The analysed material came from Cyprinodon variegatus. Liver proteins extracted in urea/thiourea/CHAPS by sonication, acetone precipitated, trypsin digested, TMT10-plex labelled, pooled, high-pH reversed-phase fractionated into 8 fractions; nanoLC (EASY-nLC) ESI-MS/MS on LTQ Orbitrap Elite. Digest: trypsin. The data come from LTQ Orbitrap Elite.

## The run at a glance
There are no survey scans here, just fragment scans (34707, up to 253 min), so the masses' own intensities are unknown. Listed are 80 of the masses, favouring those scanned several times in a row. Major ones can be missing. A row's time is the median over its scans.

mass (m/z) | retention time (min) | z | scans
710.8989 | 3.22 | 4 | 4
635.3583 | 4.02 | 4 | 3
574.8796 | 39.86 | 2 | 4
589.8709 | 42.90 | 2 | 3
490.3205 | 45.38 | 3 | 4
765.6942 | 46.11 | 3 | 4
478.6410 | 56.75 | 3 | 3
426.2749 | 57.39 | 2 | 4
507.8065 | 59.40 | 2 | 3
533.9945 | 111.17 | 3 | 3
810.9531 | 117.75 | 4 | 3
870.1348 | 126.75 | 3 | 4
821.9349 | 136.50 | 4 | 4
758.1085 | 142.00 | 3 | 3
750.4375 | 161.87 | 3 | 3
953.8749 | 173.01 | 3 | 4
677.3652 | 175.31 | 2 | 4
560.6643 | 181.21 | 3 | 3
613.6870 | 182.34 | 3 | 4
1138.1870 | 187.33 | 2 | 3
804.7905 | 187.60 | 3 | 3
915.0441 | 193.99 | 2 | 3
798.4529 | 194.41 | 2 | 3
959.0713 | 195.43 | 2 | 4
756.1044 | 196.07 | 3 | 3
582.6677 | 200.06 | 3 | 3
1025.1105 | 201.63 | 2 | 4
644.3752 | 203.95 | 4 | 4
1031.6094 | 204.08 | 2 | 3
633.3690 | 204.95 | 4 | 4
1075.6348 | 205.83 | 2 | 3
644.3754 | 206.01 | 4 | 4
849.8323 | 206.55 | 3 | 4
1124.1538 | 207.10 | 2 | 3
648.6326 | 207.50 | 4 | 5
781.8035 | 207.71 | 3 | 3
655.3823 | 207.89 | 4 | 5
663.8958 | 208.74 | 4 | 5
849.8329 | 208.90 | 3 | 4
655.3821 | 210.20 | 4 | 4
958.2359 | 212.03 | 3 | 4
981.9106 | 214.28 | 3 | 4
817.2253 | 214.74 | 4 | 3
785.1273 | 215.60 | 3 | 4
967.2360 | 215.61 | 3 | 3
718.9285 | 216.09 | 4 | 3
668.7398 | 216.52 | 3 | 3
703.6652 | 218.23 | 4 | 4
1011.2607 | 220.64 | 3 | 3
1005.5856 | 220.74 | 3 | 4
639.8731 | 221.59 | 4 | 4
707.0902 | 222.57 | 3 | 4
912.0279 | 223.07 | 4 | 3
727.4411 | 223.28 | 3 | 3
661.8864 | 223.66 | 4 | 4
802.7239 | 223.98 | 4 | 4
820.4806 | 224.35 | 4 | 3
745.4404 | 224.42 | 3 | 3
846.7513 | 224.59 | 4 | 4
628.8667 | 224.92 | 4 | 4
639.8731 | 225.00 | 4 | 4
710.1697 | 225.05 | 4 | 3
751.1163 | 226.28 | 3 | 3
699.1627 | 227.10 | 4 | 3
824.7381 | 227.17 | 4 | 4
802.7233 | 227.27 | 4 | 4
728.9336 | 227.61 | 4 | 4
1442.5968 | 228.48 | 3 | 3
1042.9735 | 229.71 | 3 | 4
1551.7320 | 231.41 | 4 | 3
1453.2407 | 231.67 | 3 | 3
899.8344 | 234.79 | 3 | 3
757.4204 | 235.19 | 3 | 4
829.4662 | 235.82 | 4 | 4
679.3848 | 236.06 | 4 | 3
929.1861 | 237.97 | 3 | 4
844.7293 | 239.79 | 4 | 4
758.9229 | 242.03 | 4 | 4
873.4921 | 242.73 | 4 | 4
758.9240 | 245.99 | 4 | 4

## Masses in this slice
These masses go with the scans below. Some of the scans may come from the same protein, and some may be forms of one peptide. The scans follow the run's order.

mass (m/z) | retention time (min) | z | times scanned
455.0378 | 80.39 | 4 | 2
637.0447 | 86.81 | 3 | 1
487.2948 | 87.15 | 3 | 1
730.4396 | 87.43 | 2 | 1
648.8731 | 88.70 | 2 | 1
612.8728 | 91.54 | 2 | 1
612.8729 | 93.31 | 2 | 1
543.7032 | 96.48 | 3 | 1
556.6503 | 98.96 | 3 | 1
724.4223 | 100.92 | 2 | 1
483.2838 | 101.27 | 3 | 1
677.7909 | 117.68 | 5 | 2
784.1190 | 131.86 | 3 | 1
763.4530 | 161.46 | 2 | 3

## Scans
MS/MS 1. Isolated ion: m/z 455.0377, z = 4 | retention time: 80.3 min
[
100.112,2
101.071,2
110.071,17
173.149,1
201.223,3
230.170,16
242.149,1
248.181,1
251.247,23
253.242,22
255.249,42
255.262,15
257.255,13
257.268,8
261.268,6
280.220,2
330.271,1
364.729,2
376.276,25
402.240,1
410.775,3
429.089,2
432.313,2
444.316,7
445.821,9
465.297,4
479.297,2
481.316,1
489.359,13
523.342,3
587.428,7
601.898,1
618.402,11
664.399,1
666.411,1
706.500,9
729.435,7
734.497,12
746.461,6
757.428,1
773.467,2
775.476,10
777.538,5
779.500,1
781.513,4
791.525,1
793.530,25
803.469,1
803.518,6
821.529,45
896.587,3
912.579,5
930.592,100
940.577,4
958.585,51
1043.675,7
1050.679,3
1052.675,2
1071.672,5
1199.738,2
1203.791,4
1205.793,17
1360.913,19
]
Ion assignments:
Imm-Q: 101.071
Imm-H: 110.071
tag ion: 230.170
y4-H2O 2+: 364.729
y1: 376.276
y2: 489.359
b1: 587.428
y3: 618.402
a2: 706.500
y4-NH3: 729.435
b2: 734.497
y4: 746.461
a3: 793.530
b3-H2O: 803.518
b3: 821.529
a4: 930.592
b4-H2O: 940.577
b4: 958.585
a5: 1043.675
b5: 1071.672
b6: 1199.738
Likeliest peptide: (tmt)-K(tmt)FSHIQELK(tmt) (0.99)

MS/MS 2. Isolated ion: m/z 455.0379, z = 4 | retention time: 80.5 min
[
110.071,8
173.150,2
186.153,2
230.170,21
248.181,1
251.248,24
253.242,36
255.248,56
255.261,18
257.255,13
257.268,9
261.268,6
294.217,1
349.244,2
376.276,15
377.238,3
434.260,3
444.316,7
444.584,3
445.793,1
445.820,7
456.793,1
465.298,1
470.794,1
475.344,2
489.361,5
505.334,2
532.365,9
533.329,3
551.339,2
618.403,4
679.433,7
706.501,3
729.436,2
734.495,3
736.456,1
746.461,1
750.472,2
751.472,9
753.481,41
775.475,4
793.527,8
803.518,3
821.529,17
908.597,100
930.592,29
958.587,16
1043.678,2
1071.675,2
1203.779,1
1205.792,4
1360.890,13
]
Same precursor as scan 1 and at about the same time. The peaks in common include that scan's b2, b3, b4, b5, y1, y2, y3 and y4.
Ion assignments:
Imm-H: 110.071
tag ion: 230.170
b1 2+: 294.217
y1: 376.276
b4-H2O 2+: 470.794
y2: 489.361
y3: 618.403
a2: 706.501
y4-NH3: 729.436
b2: 734.495
y4: 746.461
a3: 793.527
b3-H2O: 803.518
b3: 821.529
a4: 930.592
b4: 958.587
a5: 1043.678
b5: 1071.675
Likeliest peptide: (tmt)-K(tmt)FSHIQELK(tmt) (0.99)

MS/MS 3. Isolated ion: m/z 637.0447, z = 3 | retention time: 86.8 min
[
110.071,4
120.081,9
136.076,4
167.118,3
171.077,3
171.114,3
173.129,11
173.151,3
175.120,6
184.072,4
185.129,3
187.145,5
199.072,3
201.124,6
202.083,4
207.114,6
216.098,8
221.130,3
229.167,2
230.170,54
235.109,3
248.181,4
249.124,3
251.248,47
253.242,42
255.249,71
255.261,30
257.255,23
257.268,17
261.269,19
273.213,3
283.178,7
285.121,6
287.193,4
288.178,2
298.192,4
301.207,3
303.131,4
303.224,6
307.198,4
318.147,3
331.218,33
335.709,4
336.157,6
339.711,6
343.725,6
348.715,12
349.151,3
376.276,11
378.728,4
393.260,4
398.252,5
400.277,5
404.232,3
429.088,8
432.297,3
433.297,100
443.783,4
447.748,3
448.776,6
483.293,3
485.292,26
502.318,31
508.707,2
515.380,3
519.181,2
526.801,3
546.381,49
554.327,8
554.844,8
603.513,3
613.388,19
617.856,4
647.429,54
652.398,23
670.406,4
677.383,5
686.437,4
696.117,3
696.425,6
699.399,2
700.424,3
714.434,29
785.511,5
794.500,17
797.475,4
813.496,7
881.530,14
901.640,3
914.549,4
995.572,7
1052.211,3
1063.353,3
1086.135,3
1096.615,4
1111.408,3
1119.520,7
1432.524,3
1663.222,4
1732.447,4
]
Ion assignments:
Imm-F: 120.081
a2: 171.114
tag ion: 230.170
int. TNS-H2O: 285.121
b4-H2O 2+: 298.192
int. TNS: 303.131
b4 2+: 307.198
int. SFT-H2O: 318.147
int. SFT: 336.157
b5-H2O 2+: 348.715
int. NSF: 349.151
y1: 376.276
b6-H2O 2+: 398.252
y2: 433.297
b7-H2O 2+: 448.776
y3: 546.381
b4: 613.388
y4: 647.429
a5: 686.437
b5-H2O: 696.425
b5: 714.434
a6: 785.511
y5: 794.500
b6: 813.496
y6: 881.530
b7: 914.549
y7: 995.572
y8: 1096.615
Likeliest peptide: TPGK(tmt)TVTNSFTIGK(tmt) (0.99)

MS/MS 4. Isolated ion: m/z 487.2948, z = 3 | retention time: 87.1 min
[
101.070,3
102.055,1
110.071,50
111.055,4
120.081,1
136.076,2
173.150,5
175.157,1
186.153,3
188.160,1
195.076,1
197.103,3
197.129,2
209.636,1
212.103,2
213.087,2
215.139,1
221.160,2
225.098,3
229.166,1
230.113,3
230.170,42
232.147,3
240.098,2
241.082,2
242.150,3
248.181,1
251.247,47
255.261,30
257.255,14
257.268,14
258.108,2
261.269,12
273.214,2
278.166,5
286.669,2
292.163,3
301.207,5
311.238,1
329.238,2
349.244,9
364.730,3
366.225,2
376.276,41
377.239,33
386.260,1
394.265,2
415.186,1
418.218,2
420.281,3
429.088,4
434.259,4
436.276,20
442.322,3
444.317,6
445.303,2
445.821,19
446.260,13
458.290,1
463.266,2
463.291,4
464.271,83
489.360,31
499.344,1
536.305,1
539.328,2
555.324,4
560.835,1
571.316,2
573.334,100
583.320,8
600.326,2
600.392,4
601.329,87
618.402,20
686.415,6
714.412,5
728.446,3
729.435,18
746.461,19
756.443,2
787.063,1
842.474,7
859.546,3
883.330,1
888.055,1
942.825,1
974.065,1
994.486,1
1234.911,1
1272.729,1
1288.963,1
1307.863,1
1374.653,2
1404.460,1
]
Against scan 1, this peptide measures about 357.26 Da lighter. The peaks in common include that scan's y1, y2, y3 and y4. Moved by the same mass: that scan's b2 to 377.239 (b1 here), b3 to 464.271 (b2 here), b4 to 601.329 (b3 here), b5 to 714.412 (b4 here), b6 to 842.474 (b5 here).
Ion assignments:
Imm-Q: 101.070
Imm-E: 102.055
Imm-H: 110.071
Imm-F: 120.081
int. SH-CO: 197.103
int. SH: 225.098
int. QE-CO: 230.113
tag ion: 230.170
int. QE-H2O: 240.098
int. IQ: 242.150
int. QE: 258.108
b3-H2O 2+: 292.163
a1: 349.244
y4-H2O 2+: 364.730
y1: 376.276
b1: 377.239
a2: 436.276
b2-H2O: 446.260
b2: 464.271
y2: 489.360
a3: 573.334
b3-H2O: 583.320
y3-H2O: 600.392
b3: 601.329
y3: 618.402
a4: 686.415
b4: 714.412
y4-H2O: 728.446
y4-NH3: 729.435
y4: 746.461
b5: 842.474
y5: 859.546
Likeliest peptide: (tmt)-FSHIQELK(tmt) (0.99)

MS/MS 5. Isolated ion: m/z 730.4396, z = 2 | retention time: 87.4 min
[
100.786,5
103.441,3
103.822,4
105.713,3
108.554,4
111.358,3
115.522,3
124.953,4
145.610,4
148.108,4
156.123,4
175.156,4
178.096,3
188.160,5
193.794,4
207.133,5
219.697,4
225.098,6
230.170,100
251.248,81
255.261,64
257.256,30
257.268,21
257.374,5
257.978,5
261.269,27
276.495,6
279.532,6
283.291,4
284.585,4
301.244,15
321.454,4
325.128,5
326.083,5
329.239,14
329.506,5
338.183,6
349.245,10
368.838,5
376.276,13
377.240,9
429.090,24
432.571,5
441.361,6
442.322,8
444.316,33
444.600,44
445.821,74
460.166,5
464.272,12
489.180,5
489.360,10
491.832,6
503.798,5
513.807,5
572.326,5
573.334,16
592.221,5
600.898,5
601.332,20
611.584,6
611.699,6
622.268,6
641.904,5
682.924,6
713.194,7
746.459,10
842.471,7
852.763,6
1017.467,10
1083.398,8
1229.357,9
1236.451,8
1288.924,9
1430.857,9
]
Same neutral mass as scan 4, in a different charge state and at about the same time. Shared peaks include that scan's b1, b2, b3, b5, y1, y2 and y4.
Ion assignments:
tag ion: 230.170
a1: 349.245
y1: 376.276
b1: 377.240
b2: 464.272
y2: 489.360
a3: 573.334
b3: 601.332
y4: 746.459
b5: 842.471
Likeliest peptide: (tmt)-FSHIQELK(tmt) (0.90)

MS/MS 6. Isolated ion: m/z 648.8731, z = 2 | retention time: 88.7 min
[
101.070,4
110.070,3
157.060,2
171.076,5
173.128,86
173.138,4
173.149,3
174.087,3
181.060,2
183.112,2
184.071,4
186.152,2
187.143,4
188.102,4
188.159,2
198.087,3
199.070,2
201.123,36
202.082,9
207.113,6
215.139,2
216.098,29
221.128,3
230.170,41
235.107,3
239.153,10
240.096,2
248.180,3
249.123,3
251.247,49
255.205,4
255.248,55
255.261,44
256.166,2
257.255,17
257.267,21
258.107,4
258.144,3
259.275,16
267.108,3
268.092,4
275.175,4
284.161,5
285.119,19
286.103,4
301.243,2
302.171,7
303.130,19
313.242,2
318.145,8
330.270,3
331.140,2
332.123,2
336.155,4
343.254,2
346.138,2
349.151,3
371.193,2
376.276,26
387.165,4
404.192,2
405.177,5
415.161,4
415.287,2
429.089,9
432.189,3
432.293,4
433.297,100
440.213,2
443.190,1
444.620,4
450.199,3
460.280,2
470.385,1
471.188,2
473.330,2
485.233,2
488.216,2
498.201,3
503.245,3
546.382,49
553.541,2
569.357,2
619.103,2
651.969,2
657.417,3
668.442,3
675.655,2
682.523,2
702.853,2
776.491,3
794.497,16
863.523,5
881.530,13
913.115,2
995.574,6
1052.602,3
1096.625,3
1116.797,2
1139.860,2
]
Relative to scan 3, the neutral mass is about 612.38 Da lighter. Recurring here: scan 3's y1, y2, y3, y5, y6, y7 and y8. Shifted by that mass: that scan's b7 to 302.171 (b3 here).
Ion assignments:
a2: 173.128
int. NS-CO: 174.087
b2-H2O: 183.112
int. NS-H2O: 184.071
int. TI-CO: 187.143
int. TN-CO: 188.102
int. TN-H2O: 198.087
b2: 201.123
int. NS: 202.082
int. SF-CO: 207.113
int. TI: 215.139
int. TN: 216.098
int. FT-CO: 221.128
tag ion: 230.170
int. SF: 235.107
int. FT: 249.123
b3-H2O: 284.161
int. TNS-H2O: 285.119
b3: 302.171
int. TNS: 303.130
int. SFT-H2O: 318.145
int. NSF-H2O: 331.140
int. SFT: 336.155
int. NSF: 349.151
y1: 376.276
y2-H2O: 415.287
y2: 433.297
int. TNSF: 450.199
b5-H2O: 485.233
b5: 503.245
y3: 546.382
y5-H2O: 776.491
y5: 794.497
y6-H2O: 863.523
y6: 881.530
y7: 995.574
y8: 1096.625
Likeliest peptide: TVTNSFTIGK(tmt) (0.99)

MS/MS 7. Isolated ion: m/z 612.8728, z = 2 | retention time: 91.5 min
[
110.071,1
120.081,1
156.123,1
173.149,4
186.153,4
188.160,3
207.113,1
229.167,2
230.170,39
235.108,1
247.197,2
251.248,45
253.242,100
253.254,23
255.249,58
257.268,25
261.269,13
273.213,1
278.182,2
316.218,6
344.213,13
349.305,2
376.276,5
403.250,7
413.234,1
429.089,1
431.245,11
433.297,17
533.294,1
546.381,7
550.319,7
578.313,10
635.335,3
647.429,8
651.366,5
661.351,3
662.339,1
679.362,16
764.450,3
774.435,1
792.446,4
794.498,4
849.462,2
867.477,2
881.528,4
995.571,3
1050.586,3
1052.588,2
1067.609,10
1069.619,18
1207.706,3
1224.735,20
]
Against scan 6, this peptide measures about 72.00 Da lighter. The peaks in common include scan 6's y1, y2, y3, y5 and y6. Shifted by that mass: scan 6's b5 to 431.245 (b2 here).
Ion assignments:
Imm-F: 120.081
tag ion: 230.170
a1: 316.218
b1: 344.213
y1: 376.276
a2: 403.250
b2-H2O: 413.234
b2: 431.245
y2: 433.297
y3: 546.381
a3: 550.319
b3: 578.313
y4: 647.429
a4: 651.366
b4-H2O: 661.351
b4-NH3: 662.339
b4: 679.362
a5: 764.450
b5-H2O: 774.435
b5: 792.446
y5: 794.498
b6: 849.462
y6: 881.528
parent: 1224.735
Likeliest peptide: (tmt)-NSFTIGK(tmt) (0.99)

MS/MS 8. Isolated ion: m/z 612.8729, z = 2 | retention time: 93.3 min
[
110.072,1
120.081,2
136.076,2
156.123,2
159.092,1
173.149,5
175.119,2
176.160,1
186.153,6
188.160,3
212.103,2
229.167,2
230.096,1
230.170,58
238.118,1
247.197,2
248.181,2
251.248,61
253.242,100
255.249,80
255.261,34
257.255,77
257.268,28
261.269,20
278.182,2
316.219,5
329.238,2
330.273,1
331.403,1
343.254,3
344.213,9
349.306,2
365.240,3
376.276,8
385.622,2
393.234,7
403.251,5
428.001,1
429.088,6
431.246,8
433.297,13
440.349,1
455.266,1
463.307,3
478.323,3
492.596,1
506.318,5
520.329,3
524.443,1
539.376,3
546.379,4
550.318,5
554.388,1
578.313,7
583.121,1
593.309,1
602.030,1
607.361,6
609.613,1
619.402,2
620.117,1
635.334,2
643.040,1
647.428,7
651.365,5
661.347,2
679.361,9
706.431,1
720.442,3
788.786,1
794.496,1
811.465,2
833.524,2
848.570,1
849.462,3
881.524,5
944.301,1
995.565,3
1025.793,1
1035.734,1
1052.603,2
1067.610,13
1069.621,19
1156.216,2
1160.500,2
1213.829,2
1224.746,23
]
Same precursor as scan 7, but 2 min later. The peaks in common include scan 7's b4, b6, y1, y2, y3, y4, y5 and y6.
Ion assignments:
Imm-F: 120.081
tag ion: 230.170
a1: 316.219
b1: 344.213
y1: 376.276
a2: 403.251
b2: 431.246
y2: 433.297
y3: 546.379
a3: 550.318
b3: 578.313
y4: 647.428
a4: 651.365
b4-H2O: 661.347
b4: 679.361
y5: 794.496
b6: 849.462
y6: 881.524
Likeliest peptide: (tmt)-NSFTIGK(tmt) (0.85)

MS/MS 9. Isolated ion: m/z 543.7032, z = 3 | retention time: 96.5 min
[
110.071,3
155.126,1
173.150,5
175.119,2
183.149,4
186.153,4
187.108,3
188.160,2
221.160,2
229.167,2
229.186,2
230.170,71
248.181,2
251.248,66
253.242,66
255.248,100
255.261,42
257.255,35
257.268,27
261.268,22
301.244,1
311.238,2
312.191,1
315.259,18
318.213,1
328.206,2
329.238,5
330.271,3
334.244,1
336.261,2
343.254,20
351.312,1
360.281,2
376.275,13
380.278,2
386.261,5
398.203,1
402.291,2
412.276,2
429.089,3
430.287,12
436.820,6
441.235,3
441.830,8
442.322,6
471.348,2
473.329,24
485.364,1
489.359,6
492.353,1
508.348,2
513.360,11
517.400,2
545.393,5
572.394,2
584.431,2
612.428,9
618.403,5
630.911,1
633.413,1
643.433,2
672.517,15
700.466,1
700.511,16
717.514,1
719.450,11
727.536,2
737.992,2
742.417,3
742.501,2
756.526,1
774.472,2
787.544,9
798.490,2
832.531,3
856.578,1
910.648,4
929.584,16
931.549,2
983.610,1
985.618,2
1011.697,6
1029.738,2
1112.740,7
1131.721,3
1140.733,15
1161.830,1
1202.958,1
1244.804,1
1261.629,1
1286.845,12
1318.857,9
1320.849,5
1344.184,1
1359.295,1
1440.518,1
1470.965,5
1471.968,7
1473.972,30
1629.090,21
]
Ion assignments:
tag ion: 230.170
a1: 315.259
b1: 343.254
y1: 376.275
y2-H2O: 471.348
y2: 489.359
y3: 618.403
a2: 672.517
b2: 700.511
y4: 719.450
y5: 832.531
b4: 910.648
y6: 929.584
b5: 1011.697
a6: 1112.740
b6: 1140.733
y7: 1286.845
parent: 1629.090
Likeliest peptide: (tmt)-IK(tmt)PITEIK(tmt) (0.99)

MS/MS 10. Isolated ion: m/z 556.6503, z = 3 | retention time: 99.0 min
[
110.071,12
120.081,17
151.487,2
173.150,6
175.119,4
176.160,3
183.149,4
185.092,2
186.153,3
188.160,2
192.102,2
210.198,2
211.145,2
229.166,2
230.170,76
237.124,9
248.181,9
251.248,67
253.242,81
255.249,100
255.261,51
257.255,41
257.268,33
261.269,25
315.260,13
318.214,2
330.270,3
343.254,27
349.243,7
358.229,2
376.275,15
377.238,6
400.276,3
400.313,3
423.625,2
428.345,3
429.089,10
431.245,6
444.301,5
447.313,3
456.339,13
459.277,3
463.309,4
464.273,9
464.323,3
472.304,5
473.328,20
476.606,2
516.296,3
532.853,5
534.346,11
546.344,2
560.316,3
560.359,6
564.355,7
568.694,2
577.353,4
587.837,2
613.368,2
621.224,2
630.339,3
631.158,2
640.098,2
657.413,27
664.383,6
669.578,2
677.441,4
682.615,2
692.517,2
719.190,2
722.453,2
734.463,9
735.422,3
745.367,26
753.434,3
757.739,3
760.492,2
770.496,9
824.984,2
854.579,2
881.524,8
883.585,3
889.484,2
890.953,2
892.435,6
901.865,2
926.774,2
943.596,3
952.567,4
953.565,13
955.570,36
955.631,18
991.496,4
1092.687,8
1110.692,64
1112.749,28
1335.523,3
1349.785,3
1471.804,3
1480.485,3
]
Ion assignments:
Imm-F: 120.081
tag ion: 230.170
b1: 358.229
y1: 376.275
b2: 459.277
y2: 463.309
b3: 516.296
y3-H2O: 546.344
y3: 564.355
b4: 630.339
y4: 677.441
b5: 745.367
b6: 892.435
b7: 991.496
Likeliest peptide: (tmt)-QTGNDFVITSK(tmt) (0.90)

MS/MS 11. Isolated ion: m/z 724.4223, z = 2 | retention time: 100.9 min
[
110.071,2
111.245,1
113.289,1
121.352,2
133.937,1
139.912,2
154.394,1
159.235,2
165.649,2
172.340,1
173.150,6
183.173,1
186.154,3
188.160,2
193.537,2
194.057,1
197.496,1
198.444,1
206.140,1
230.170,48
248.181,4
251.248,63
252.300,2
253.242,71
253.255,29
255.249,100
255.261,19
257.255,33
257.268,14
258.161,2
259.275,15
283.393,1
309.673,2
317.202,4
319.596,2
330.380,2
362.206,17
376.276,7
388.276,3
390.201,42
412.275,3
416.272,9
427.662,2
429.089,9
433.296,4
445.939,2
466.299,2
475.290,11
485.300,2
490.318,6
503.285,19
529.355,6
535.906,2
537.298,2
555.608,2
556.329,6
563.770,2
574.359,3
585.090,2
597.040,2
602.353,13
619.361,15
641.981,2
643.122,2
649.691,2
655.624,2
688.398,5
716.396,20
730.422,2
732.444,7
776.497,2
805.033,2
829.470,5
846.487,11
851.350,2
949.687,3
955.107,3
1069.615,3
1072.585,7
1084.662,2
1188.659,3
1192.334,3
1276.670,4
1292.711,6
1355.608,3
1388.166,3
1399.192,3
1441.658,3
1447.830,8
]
Ion assignments:
tag ion: 230.170
a1: 362.206
y1: 376.276
b1: 390.201
y2-NH3: 416.272
y2: 433.296
a2: 475.290
y3: 490.318
b2: 503.285
a3: 574.359
b3: 602.353
y4: 619.361
a4: 688.398
b4: 716.396
y5: 732.444
y6: 846.487
parent: 1447.830
Likeliest peptide: (tmt)-C(cam)IVNLEGGK(tmt) (0.99)

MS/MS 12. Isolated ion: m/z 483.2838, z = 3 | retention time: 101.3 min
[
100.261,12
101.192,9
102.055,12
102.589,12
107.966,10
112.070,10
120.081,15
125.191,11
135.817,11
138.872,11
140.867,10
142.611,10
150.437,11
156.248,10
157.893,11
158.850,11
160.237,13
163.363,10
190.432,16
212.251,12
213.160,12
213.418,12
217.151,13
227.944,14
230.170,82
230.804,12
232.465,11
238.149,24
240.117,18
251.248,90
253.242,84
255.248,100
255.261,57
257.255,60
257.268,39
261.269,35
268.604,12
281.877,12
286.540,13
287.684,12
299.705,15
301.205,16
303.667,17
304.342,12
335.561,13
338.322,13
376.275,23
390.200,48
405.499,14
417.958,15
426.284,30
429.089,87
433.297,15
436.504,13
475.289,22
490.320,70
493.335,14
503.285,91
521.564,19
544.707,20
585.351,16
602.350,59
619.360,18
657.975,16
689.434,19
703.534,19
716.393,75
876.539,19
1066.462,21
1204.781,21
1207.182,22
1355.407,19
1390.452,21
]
The same neutral mass as scan 11, in a different charge state and at about the same time. Shared peaks include that scan's b1, b2, b3, b4, y1, y2, y3 and y4.
Ion assignments:
Imm-E: 102.055
y2 2+: 217.151
tag ion: 230.170
y1: 376.275
b1: 390.200
y2: 433.297
a2: 475.289
y3: 490.320
b2: 503.285
b3: 602.350
y4: 619.360
b4: 716.393
Likeliest peptide: (tmt)-C(cam)IVNLEGGK(tmt) (0.99)

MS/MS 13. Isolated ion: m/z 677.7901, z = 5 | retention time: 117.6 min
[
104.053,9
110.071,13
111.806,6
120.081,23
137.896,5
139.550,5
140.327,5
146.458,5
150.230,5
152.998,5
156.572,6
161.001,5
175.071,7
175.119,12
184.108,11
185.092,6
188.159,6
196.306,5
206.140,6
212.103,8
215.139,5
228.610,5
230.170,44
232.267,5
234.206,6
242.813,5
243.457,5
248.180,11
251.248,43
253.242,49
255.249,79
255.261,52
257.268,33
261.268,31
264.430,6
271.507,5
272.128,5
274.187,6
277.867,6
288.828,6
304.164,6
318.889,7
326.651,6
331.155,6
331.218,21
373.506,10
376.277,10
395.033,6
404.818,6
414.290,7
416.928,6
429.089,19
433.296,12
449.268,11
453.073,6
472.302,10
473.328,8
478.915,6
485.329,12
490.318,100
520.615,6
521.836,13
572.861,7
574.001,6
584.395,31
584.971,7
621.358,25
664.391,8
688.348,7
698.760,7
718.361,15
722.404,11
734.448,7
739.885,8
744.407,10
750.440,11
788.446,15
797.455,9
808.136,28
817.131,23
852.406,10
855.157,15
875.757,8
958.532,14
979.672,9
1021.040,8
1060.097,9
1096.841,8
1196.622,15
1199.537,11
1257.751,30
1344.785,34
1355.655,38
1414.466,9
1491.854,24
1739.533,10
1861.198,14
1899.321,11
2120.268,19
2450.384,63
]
Ion assignments:
Imm-M: 104.053
Imm-F: 120.081
tag ion: 230.170
b1: 331.218
y1: 376.277
y2: 433.296
b5 2+: 472.302
y3: 490.318
b6 2+: 521.836
y4: 621.358
y5: 722.404
b15 3+: 750.440
b11-NH3 2+: 788.446
b17 3+: 817.131
b8: 1257.751
b9: 1344.785
b10: 1491.854
b14: 2120.268
Likeliest peptide: (tmt)-TPGK(tmt)TVTNSFTIGK(tmt)EAEITTMGGK(tmt) (0.99)

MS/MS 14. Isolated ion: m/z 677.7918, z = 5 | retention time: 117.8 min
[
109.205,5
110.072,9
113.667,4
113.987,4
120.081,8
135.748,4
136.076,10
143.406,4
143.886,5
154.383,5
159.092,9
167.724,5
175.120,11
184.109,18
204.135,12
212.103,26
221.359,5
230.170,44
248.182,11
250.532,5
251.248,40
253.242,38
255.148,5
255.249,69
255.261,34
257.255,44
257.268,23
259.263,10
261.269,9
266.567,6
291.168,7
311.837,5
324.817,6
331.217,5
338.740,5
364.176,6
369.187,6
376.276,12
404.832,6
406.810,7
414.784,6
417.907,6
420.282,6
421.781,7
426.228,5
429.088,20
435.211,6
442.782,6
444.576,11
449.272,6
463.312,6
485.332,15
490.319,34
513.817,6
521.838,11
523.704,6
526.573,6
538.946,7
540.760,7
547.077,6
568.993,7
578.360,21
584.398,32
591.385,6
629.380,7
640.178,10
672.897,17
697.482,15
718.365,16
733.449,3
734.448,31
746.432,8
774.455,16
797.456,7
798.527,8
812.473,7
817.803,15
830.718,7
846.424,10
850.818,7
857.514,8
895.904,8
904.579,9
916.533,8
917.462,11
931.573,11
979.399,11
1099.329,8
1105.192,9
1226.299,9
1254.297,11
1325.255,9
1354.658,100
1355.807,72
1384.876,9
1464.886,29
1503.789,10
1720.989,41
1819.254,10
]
Same precursor as scan 13 and at about the same time. Recurring here: scan 13's b1, b6 2+, y1 and y3.
Ion assignments:
Imm-F: 120.081
tag ion: 230.170
b1: 331.217
y1: 376.276
b4 2+: 421.781
y3: 490.319
b6 2+: 521.838
b8 2+: 629.380
b9 2+: 672.897
b10 2+: 746.432
Likeliest peptide: (tmt)-TPGK(tmt)TVTNSFTIGK(tmt)EAEITTMGGK(tmt) (0.90)

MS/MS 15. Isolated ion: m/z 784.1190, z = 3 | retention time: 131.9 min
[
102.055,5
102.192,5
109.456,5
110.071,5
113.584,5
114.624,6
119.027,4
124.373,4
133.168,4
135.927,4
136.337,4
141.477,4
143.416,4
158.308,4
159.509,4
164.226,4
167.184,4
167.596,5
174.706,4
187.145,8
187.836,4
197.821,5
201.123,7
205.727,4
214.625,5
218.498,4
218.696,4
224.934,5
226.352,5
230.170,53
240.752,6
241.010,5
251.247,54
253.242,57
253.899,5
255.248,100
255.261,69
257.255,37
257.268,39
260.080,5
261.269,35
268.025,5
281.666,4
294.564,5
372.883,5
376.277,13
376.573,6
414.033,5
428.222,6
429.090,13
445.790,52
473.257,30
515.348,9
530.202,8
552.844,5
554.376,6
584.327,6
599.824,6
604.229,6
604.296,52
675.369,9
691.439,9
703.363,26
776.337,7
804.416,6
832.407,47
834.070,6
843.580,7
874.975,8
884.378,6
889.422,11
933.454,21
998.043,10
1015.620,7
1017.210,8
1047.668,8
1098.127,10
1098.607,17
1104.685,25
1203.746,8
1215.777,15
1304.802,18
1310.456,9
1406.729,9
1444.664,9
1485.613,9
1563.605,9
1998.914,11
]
Ion assignments:
Imm-E: 102.055
tag ion: 230.170
y1: 376.277
b3: 473.257
y2-NH3: 515.348
y8 2+: 552.844
b4: 604.296
a5: 675.369
b5: 703.363
a6: 804.416
b6: 832.407
b7: 933.454
y7: 1047.668
y8: 1104.685
y9: 1203.746
y10: 1304.802
Likeliest peptide: (tmt)-GGEMVETLTVGSTTLIRK(tmt) (0.99)

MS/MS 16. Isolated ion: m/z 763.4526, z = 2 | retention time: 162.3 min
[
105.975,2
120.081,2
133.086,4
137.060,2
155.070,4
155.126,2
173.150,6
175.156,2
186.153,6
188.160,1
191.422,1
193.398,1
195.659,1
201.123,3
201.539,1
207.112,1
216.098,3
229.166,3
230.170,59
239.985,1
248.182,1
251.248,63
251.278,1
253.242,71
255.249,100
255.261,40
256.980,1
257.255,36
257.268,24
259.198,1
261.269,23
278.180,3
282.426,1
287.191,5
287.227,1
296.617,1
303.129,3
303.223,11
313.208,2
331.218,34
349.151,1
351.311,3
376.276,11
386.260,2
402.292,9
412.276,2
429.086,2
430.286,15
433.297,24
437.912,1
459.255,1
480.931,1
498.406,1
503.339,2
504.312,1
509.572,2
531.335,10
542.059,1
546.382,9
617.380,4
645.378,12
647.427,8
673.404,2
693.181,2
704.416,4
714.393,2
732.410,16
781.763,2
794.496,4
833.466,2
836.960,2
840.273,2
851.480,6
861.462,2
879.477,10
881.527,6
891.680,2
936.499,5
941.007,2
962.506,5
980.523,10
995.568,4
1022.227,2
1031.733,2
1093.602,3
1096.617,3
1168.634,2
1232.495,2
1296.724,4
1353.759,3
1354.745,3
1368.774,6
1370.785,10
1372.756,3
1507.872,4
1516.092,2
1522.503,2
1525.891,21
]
Compared with scan 6, the neutral mass is about 229.16 Da heavier. Shared peaks include scan 6's y1, y2, y3, y5, y6, y7 and y8. Moved by the same mass: scan 6's b2 to 430.286, b3 to 531.335, b5 to 732.410.
Ion assignments:
Imm-F: 120.081
tag ion: 230.170
int. TNS: 303.129
a1: 303.223
b1: 331.218
int. NSF: 349.151
y1: 376.276
a2: 402.292
b2-H2O: 412.276
b2: 430.286
y2: 433.297
a3: 503.339
b3: 531.335
y3: 546.382
a4: 617.380
b4: 645.378
y4: 647.427
a5: 704.416
b5-H2O: 714.393
b5: 732.410
y5: 794.496
a6: 851.480
b6-H2O: 861.462
b6: 879.477
y6: 881.527
b7-H2O: 962.506
b7: 980.523
y7: 995.568
b8: 1093.602
y8: 1096.617
parent: 1525.891
Likeliest peptide: (tmt)-TVTNSFTIGK(tmt) (0.99)

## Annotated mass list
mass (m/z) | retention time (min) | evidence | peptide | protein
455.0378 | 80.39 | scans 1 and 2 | (tmt)-K(tmt)FSHIQELK(tmt) | Fatty acid-binding protein, liver-type (A0A3Q2GN34)
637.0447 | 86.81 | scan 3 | TPGK(tmt)TVTNSFTIGK(tmt) | Fatty acid-binding protein, liver-type (A0A3Q2GN34)
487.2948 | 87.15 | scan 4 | (tmt)-FSHIQELK(tmt) | Fatty acid-binding protein, liver-type (A0A3Q2GN34)
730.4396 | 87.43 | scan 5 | (tmt)-FSHIQELK(tmt) | Fatty acid-binding protein, liver-type (A0A3Q2GN34)
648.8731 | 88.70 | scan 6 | TVTNSFTIGK(tmt) | Fatty acid-binding protein, liver-type (A0A3Q2GN34)
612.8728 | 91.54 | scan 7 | (tmt)-NSFTIGK(tmt) | Fatty acid-binding protein, liver-type (A0A3Q2GN34)
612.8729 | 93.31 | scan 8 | (tmt)-NSFTIGK(tmt) | Fatty acid-binding protein, liver-type (A0A3Q2GN34)
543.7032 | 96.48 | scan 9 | (tmt)-IK(tmt)PITEIK(tmt) | Fatty acid-binding protein, liver-type (A0A3Q2GN34)
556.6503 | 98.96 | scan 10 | (tmt)-QTGNDFVITSK(tmt) | Fatty acid-binding protein, liver-type (A0A3Q2GN34)
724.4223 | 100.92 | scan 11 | (tmt)-C(cam)IVNLEGGK(tmt) | Fatty acid-binding protein, liver-type (A0A3Q2GN34)
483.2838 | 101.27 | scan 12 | (tmt)-C(cam)IVNLEGGK(tmt) | Fatty acid-binding protein, liver-type (A0A3Q2GN34)
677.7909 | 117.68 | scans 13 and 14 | (tmt)-TPGK(tmt)TVTNSFTIGK(tmt)EAEITTMGGK(tmt) | Fatty acid-binding protein, liver-type (A0A3Q2GN34)
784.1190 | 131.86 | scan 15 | (tmt)-GGEMVETLTVGSTTLIRK(tmt) | Fatty acid-binding protein, liver-type (A0A3Q2GN34)
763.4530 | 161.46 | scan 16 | (tmt)-TVTNSFTIGK(tmt) | Fatty acid-binding protein, liver-type (A0A3Q2GN34)

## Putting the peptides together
- Scans 1, 2, 3, 4, 5, 6, 7, 8, 9, 10, 11, 12, 13, 14, 15 and 16: 10 peptides of Fatty acid-binding protein, liver-type (A0A3Q2GN34). These scans cover residues 35-77, 81-89 and 96-122 of its 126 residues.